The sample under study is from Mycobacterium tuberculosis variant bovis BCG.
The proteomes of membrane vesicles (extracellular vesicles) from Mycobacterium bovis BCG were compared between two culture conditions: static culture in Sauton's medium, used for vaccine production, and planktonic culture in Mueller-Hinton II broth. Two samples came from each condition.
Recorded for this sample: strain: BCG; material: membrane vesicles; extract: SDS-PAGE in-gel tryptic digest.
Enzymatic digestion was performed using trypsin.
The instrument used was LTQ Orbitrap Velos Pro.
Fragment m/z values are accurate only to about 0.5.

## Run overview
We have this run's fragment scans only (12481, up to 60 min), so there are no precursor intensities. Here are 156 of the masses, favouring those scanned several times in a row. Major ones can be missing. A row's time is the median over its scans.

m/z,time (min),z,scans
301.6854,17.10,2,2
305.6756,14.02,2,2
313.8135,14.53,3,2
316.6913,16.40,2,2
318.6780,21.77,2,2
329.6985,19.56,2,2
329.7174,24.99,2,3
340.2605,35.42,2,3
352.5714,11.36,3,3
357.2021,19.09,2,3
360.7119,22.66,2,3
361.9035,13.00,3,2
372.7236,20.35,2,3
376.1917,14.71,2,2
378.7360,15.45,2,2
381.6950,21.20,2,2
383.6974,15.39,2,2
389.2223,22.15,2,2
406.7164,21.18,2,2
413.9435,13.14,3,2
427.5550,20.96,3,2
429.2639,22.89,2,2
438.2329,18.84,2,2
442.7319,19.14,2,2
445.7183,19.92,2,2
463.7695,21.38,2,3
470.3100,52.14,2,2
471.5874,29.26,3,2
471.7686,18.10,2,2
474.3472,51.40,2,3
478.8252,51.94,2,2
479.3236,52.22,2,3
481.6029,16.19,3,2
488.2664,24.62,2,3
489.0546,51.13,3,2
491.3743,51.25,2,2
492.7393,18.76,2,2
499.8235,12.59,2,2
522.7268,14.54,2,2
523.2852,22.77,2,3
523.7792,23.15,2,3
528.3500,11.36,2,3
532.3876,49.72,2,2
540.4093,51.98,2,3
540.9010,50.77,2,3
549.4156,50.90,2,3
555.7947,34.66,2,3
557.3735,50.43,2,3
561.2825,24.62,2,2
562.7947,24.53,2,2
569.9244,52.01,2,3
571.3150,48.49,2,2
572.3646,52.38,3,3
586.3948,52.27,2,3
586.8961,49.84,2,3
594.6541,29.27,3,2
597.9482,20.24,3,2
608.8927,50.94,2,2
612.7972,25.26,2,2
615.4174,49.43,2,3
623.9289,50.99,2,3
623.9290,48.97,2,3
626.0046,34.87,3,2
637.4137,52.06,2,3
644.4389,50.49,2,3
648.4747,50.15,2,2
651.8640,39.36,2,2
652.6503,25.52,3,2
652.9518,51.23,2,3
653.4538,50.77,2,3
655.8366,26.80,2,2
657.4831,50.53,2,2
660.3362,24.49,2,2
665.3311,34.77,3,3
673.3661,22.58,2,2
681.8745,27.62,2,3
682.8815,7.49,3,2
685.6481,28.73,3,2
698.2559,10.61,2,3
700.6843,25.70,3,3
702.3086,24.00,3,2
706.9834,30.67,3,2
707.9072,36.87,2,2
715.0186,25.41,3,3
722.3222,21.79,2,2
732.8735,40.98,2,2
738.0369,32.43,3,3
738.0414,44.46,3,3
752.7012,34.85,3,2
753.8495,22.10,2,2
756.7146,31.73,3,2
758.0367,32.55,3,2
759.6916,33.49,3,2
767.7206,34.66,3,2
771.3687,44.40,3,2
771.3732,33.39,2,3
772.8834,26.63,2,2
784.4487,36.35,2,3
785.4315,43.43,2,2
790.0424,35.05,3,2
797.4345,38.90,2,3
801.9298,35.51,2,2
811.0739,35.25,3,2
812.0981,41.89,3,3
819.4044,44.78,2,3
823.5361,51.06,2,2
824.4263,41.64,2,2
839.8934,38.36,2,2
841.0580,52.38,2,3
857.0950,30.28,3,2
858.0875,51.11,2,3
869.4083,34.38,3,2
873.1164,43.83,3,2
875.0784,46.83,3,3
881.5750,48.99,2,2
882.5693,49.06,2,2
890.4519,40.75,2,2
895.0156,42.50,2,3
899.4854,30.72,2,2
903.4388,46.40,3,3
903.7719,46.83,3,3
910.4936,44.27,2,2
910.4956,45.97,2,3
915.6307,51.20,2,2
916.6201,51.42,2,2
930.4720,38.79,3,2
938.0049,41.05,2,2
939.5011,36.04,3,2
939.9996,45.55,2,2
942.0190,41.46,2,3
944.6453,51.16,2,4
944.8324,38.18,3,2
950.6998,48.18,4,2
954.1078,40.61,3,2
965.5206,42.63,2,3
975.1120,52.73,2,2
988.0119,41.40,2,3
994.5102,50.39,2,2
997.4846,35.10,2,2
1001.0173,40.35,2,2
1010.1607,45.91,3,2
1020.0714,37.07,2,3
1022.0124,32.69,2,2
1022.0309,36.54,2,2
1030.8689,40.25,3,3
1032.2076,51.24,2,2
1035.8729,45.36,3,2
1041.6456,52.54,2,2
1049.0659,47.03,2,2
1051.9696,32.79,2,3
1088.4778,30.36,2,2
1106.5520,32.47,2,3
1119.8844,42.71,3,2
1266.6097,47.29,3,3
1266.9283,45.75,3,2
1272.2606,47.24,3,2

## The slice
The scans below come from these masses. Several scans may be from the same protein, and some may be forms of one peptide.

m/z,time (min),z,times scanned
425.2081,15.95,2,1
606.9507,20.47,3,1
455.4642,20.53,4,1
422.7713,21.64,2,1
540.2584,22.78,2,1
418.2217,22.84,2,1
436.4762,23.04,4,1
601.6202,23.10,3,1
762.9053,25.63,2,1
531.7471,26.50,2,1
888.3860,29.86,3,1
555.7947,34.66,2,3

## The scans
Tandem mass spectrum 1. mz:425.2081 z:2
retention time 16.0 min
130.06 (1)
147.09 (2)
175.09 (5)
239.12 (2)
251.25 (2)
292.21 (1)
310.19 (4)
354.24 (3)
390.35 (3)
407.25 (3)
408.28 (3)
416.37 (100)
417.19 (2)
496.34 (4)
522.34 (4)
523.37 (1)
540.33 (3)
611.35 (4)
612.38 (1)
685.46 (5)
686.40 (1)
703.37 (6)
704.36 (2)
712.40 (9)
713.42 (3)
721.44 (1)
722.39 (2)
Potential peptides:
#1 HTDSVYK (near certain, 99%)
What each peak is: 147.09 (y1), 239.12 (b2), 292.21 (y2-H2O), 310.19 (y2), 354.24 (b3), 416.37 (parent-H2O 2+), 496.34 (y4), 522.34 (b5-H2O), 523.37 (b5-H2O 13C), 540.33 (b5), 611.35 (y5), 612.38 (y5 13C), 685.46 (b6-H2O), 686.40 (b6-H2O 13C), 703.37 (b6), 704.36 (b6 13C), 712.40 (y6), 713.42 (y6 13C)

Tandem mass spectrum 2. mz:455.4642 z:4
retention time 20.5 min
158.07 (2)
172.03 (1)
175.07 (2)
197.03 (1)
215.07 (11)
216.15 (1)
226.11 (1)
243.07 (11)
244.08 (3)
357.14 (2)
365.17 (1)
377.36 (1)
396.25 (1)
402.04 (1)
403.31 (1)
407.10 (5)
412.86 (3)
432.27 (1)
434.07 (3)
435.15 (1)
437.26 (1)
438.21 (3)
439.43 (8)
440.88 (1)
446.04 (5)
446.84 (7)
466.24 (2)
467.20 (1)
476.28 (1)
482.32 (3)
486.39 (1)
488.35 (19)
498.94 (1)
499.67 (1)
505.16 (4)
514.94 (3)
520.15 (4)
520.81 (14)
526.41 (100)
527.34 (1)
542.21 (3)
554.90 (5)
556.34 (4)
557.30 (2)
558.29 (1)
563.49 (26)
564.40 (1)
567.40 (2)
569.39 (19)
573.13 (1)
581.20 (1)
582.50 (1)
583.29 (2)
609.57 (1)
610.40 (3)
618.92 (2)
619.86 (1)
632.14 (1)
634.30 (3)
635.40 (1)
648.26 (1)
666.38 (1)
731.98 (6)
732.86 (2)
Potential peptides:
#1 LENPEQHKDFDTAM(ox)K (near certain, 99%)
What each peak is: 215.07 (a2), 243.07 (b2), 466.24 (y4), 488.35 (y12 3+), 526.41 (y13 3+), 554.90 (y9 2+), 563.49 (y14-H2O 3+ or y5-H2O), 569.39 (y14 3+), 618.92 (y10 2+), 731.98 (y12 2+)

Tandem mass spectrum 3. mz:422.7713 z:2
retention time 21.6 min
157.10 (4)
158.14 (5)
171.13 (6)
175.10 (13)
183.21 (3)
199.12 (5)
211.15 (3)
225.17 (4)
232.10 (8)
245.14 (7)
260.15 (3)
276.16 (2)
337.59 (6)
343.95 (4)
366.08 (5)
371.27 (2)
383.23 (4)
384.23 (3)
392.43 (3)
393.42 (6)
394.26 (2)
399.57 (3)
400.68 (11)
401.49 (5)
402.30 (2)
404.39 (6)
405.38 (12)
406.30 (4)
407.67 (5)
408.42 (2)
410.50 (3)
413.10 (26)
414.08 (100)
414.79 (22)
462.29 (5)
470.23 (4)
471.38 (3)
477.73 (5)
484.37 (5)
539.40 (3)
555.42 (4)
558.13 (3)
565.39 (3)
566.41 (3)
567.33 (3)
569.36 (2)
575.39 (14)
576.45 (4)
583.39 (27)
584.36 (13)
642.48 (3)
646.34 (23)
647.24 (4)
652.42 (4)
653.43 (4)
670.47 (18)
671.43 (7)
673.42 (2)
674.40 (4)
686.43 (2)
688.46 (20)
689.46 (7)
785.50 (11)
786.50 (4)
Potential peptides:
#1 RLLTVSR (near certain, 99%)
What each peak is: 157.10 (y1-H2O), 158.14 (y1-NH3), 175.10 (y1), 245.14 (y2-NH3), 383.23 (b3), 414.08 (parent-H2O 2+), 462.29 (y4), 484.37 (b4), 555.42 (a5), 565.39 (b5-H2O), 566.41 (b5-NH3), 575.39 (y5), 576.45 (y5 13C), 583.39 (b5), 584.36 (b5 13C), 642.48 (a6), 652.42 (b6-H2O), 670.47 (b6), 688.46 (y6), 689.46 (y6 13C)

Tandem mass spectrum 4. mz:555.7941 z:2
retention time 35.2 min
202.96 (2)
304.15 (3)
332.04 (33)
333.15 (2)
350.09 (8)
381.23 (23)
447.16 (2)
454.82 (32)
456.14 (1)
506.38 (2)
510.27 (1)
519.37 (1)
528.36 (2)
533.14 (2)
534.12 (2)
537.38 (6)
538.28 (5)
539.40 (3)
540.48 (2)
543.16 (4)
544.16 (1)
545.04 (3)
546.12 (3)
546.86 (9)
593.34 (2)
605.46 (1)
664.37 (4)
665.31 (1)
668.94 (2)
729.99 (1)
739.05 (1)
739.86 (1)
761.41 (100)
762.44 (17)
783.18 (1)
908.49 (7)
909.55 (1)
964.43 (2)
Potential peptides:
#1 DSFPASFIVK (near certain, 99%)
What each peak is: 332.04 (b3-H2O), 350.09 (b3), 381.23 (y7 2+), 454.82 (y8 2+), 506.38 (y4), 546.86 (parent-H2O 2+), 593.34 (y5), 664.37 (y6), 665.31 (y6 13C), 761.41 (y7), 762.44 (y7 13C), 908.49 (y8), 909.55 (y8 13C), 964.43 (b9)

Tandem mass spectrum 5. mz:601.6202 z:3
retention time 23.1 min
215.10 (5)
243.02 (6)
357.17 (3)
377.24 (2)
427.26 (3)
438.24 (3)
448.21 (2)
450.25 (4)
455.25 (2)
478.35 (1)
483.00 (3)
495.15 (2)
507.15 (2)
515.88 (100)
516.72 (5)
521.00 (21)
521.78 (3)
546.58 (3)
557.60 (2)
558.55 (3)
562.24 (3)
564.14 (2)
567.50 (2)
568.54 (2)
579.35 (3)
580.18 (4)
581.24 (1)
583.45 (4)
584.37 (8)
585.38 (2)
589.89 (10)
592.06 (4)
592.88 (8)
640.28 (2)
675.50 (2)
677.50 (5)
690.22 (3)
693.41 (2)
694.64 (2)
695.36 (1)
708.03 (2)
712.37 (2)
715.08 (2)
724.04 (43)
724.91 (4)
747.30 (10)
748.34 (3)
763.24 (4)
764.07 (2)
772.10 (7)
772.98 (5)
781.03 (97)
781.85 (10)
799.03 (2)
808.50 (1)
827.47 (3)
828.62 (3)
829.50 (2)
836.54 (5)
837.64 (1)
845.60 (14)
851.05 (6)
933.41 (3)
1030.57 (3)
Compared with scan 2, this peptide measures about 15.99 Da lighter. The peaks in common include that scan's b2. Shifted by that mass, divided by the ion's charge: that scan's y4 to 450.25, y12 2+ to 724.04, y13 3+ to 521.00.
Potential peptides:
#1 LENPEQHKDFDTAMK (near certain, 99%)
What each peak is: 215.10 (a2), 243.02 (b2), 357.17 (b3), 450.25 (y4), 521.00 (y13 3+), 583.45 (b5), 677.50 (b11 2+), 712.37 (y6), 724.04 (y12 2+), 781.03 (y13 2+), 827.47 (y7), 845.60 (y14 2+)

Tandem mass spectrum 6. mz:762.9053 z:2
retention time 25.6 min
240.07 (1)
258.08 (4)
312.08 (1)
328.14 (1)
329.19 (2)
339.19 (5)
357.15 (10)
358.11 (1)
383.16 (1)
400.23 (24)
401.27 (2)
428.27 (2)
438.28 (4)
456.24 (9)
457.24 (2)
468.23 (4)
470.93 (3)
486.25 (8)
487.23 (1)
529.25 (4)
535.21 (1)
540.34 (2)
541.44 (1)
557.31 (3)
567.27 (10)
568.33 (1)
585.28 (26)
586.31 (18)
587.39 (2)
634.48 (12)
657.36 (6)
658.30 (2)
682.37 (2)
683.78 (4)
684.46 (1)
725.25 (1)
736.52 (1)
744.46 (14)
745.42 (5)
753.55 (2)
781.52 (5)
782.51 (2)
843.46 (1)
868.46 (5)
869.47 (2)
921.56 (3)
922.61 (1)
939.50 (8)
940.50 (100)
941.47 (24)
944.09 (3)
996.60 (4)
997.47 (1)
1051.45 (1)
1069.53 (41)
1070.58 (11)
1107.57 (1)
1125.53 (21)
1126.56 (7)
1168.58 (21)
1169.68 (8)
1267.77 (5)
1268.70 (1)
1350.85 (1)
Potential peptides:
#1 SAVVVEPVSAGEPGAR (near certain, 99%)
What each peak is: 258.08 (b3), 329.19 (a4), 339.19 (b4-H2O), 357.15 (b4), 358.11 (b4 13C), 400.23 (y4), 401.27 (y4 13C), 428.27 (a5), 438.28 (b5-H2O), 456.24 (b5), 457.24 (b5 13C), 470.93 (y10 2+), 529.25 (y5), 557.31 (a6), 567.27 (b6-H2O), 585.28 (b6), 586.31 (y6), 587.39 (y6 13C), 634.48 (y13 2+), 657.36 (y7), 658.30 (y7 13C), 683.78 (y14 2+), 744.46 (y8), 745.42 (y8 13C), 781.52 (b8), 782.51 (b8 13C), 868.46 (b9), 869.47 (b9 13C), 921.56 (b10-H2O), 922.61 (b10-H2O 13C), 939.50 (b10), 940.50 (y10), 941.47 (y10 13C), 996.60 (b11), 997.47 (b11 13C), 1069.53 (y11), 1070.58 (y11 13C), 1107.57 (b12-H2O), 1125.53 (b12), 1126.56 (b12 13C), 1168.58 (y12), 1169.68 (y12 13C), 1267.77 (y13), 1268.70 (y13 13C)

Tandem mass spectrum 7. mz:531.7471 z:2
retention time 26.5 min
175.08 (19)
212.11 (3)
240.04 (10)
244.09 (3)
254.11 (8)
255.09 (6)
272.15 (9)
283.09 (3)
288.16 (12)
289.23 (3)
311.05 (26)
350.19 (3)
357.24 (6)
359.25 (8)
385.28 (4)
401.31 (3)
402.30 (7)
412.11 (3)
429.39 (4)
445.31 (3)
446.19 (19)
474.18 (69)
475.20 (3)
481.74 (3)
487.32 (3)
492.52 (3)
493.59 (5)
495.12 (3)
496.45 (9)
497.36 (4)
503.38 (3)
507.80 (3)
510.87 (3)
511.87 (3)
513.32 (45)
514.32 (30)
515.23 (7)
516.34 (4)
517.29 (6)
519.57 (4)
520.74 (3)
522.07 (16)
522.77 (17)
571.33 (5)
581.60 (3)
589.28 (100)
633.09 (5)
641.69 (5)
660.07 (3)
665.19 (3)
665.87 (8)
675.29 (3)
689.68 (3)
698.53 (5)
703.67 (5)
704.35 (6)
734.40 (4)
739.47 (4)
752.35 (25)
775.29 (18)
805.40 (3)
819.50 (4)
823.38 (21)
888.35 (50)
Potential peptides:
#1 (pyro)-QQAYDDAIR (near certain, 99%)
What each peak is: 175.08 (y1), 212.11 (a2), 240.04 (b2), 283.09 (a3), 288.16 (y2), 311.05 (b3), 359.25 (y3), 446.19 (a4), 474.18 (y4 or b4), 522.77 (parent-H2O 2+), 589.28 (y5), 704.35 (b6), 734.40 (y6-H2O), 752.35 (y6), 775.29 (b7), 805.40 (y7-H2O), 823.38 (y7), 888.35 (b8)

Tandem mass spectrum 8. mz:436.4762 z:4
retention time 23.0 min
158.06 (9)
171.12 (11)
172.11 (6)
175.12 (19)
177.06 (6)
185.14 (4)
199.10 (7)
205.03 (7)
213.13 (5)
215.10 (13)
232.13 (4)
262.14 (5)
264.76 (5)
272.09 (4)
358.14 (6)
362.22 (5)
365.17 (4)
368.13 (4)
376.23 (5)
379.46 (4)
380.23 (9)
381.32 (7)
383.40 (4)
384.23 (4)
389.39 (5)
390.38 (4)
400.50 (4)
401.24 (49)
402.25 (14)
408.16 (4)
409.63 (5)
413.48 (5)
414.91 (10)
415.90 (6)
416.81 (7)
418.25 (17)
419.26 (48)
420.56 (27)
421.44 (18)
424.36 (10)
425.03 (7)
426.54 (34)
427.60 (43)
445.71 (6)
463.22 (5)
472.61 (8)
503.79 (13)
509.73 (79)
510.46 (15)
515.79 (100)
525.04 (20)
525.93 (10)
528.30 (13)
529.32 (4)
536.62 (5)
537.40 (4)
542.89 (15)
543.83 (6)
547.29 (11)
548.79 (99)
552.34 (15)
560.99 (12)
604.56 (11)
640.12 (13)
Potential peptides:
#1 VVEHASTEEVFSRPR (near certain, 99%)
What each peak is: 158.06 (y1-NH3), 171.12 (a2), 175.12 (y1), 199.10 (b2), 272.09 (y2), 418.25 (b8-H2O 2+), 427.60 (b8 2+), 510.46 (y8 2+), 515.79 (y13 3+), 548.79 (y14 3+), 560.99 (y9 2+), 604.56 (y10 2+), 640.12 (y11 2+)

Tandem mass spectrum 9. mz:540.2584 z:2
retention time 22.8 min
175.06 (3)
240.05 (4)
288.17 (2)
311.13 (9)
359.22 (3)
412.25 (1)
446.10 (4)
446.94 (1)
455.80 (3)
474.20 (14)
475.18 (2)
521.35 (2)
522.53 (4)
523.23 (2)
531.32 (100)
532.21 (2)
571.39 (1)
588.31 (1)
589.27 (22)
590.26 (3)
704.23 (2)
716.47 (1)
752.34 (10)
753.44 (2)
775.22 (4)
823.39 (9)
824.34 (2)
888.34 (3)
Relative to scan 7, the neutral mass is about 17.02 Da heavier. The peaks in common include scan 7's y1, y2, y3, y5, y6 and y7.
Potential peptides:
#1 QQAYDDAIR (near certain, 99%)
What each peak is: 175.06 (y1), 240.05 (b2-NH3), 288.17 (y2), 311.13 (b3-NH3), 359.22 (y3), 474.20 (y4), 475.18 (y4 13C), 531.32 (parent-H2O 2+), 589.27 (y5), 590.26 (y5 13C), 704.23 (b6-NH3), 752.34 (y6), 753.44 (y6 13C), 775.22 (b7-NH3), 823.39 (y7), 824.34 (y7 13C), 888.34 (b8-NH3)

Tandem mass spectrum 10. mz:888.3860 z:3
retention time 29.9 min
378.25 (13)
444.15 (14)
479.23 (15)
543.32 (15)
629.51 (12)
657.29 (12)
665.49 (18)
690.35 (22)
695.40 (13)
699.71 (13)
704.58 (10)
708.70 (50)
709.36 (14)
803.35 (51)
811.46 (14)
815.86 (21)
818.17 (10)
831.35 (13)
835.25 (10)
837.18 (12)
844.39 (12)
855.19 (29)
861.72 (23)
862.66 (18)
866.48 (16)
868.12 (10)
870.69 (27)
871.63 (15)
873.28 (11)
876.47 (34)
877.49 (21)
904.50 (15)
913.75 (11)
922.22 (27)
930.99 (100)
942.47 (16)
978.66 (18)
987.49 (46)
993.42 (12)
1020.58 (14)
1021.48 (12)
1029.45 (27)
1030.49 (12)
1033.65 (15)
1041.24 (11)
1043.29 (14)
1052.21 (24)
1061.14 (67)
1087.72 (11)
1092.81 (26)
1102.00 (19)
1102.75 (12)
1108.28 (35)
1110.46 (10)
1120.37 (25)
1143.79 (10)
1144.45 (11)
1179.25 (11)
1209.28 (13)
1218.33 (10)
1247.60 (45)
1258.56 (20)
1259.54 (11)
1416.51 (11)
Potential peptides:
#1 VESQVFLTEDVSANDSSC(cam)DTTAC(cam)K (near certain, 99%)
What each peak is: 378.25 (y3), 444.15 (b4), 479.23 (y4), 543.32 (b5), 665.49 (y12 2+), 690.35 (b6), 695.40 (y6), 708.70 (y13 2+), 803.35 (b7), 815.86 (y15 2+), 818.17 (b15 2+), 855.19 (y7), 861.72 (b16 2+), 876.47 (a8), 904.50 (b8), 930.99 (y17 2+), 942.47 (y8), 987.49 (y18 2+), 1029.45 (y9), 1030.49 (y9 13C), 1033.65 (b9 or b19-H2O 2+), 1061.14 (y19 2+), 1110.46 (y20 2+), 1143.79 (b21 2+), 1144.45 (y10), 1179.25 (b22 2+), 1218.33 (y22 2+), 1247.60 (b11), 1258.56 (y11), 1259.54 (y11 13C), 1416.51 (y13)

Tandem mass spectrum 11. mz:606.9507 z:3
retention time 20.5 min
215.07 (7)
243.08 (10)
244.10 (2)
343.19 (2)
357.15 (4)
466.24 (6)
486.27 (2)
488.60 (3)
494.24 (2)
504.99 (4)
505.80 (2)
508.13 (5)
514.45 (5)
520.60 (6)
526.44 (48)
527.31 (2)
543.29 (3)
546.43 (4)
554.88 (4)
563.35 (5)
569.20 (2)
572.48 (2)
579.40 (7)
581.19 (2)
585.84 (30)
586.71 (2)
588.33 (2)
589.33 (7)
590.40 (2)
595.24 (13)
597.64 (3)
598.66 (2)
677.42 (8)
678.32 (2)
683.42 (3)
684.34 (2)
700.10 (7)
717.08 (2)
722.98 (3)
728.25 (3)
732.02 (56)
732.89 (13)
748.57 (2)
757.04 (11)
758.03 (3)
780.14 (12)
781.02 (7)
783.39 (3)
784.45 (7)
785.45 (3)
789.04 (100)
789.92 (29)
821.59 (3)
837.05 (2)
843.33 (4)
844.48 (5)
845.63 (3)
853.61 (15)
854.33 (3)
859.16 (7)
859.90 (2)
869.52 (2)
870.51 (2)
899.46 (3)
The same neutral mass as scan 2, in a different charge state and at about the same time. The peaks in common include scan 2's b2, y4, y9 2+, y12 2+ and y13 3+.
Potential peptides:
#1 LENPEQHKDFDTAM(ox)K (near certain, 99%)
What each peak is: 243.08 (b2), 357.15 (b3), 466.24 (y4), 526.44 (y13 3+), 554.88 (y9 2+), 677.42 (b11 2+), 728.25 (y6), 732.02 (y12 2+), 780.14 (y13-H2O 2+), 789.04 (y13 2+), 837.05 (b14 2+), 843.33 (y7), 853.61 (y14 2+)

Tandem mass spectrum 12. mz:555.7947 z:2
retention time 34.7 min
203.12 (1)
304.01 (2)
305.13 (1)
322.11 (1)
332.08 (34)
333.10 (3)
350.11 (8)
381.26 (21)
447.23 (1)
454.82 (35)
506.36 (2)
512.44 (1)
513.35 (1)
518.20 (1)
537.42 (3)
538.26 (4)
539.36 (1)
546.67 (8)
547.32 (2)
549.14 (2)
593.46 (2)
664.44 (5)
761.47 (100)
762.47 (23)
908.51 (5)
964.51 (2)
The same precursor as scan 4. Recurring here: scan 4's b3, b9, y4, y6, y7, y7 2+, y8 and y8 2+.
Potential peptides:
#1 DSFPASFIVK (near certain, 99%)
What each peak is: 203.12 (b2), 332.08 (b3-H2O), 350.11 (b3), 381.26 (y7 2+), 447.23 (b4), 454.82 (y8 2+), 506.36 (y4), 546.67 (parent-H2O 2+), 664.44 (y6), 761.47 (y7), 762.47 (y7 13C), 908.51 (y8), 964.51 (b9)

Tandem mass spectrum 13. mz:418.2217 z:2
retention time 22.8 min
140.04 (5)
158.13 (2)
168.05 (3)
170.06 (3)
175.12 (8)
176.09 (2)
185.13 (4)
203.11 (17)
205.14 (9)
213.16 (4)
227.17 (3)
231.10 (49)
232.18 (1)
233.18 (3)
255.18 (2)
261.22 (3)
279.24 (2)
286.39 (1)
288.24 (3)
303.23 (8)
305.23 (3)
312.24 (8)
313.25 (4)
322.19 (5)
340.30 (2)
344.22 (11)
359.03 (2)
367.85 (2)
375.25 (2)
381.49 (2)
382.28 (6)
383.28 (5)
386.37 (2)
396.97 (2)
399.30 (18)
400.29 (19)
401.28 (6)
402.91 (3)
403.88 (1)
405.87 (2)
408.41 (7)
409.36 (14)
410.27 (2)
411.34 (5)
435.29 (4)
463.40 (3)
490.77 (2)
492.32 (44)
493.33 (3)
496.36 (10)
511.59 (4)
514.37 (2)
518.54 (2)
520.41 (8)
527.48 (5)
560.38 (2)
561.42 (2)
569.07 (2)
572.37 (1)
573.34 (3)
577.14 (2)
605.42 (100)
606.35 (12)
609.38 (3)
Potential peptides:
#1 TEIGIM(ox)R (near certain, 99%)
What each peak is: 175.12 (y1), 203.11 (a2), 213.16 (b2-H2O), 231.10 (b2), 303.23 (y5 2+), 305.23 (y2-NH3), 322.19 (y2), 344.22 (b3), 401.28 (b4), 409.36 (parent-H2O 2+), 435.29 (y3), 492.32 (y4), 493.33 (y4 13C), 496.36 (b5-H2O), 605.42 (y5), 606.35 (y5 13C)

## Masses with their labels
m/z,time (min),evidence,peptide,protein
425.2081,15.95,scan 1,HTDSVYK,cycA
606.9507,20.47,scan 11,LENPEQHKDFDTAM(ox)K,ftsX
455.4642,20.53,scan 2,LENPEQHKDFDTAM(ox)K,ftsX
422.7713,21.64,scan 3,RLLTVSR,Uncharacterized protein (A0AA44LT92)
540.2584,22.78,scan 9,QQAYDDAIR,ftsX
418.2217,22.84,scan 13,TEIGIM(ox)R,ftsX
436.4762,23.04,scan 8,VVEHASTEEVFSRPR,Dipeptide ABC transporter ATP-binding protein DppD (A0A0E8URL9)
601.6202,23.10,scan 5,LENPEQHKDFDTAMK,ftsX
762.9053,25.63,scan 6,SAVVVEPVSAGEPGAR,cycA
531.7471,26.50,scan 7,(pyro)-QQAYDDAIR,ftsX
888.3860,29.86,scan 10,VESQVFLTEDVSANDSSC(cam)DTTAC(cam)K,ftsX
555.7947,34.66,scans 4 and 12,DSFPASFIVK,ftsX

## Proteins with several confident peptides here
- Scans 1 and 6: 2 peptides of D-serine/alanine/glycine transporter protein CycA (cycA, A0A2I7W798). These scans cover residues 403-409 and 499-514 of its 556 residues.
- Scans 2, 4, 5, 7, 9, 10, 11, 12 and 13: 5 peptides of Cell division protein FtsX (ftsX, P9WG19). These scans cover residues 56-79, 100-108, 120-144 and 201-207 of its 297 residues.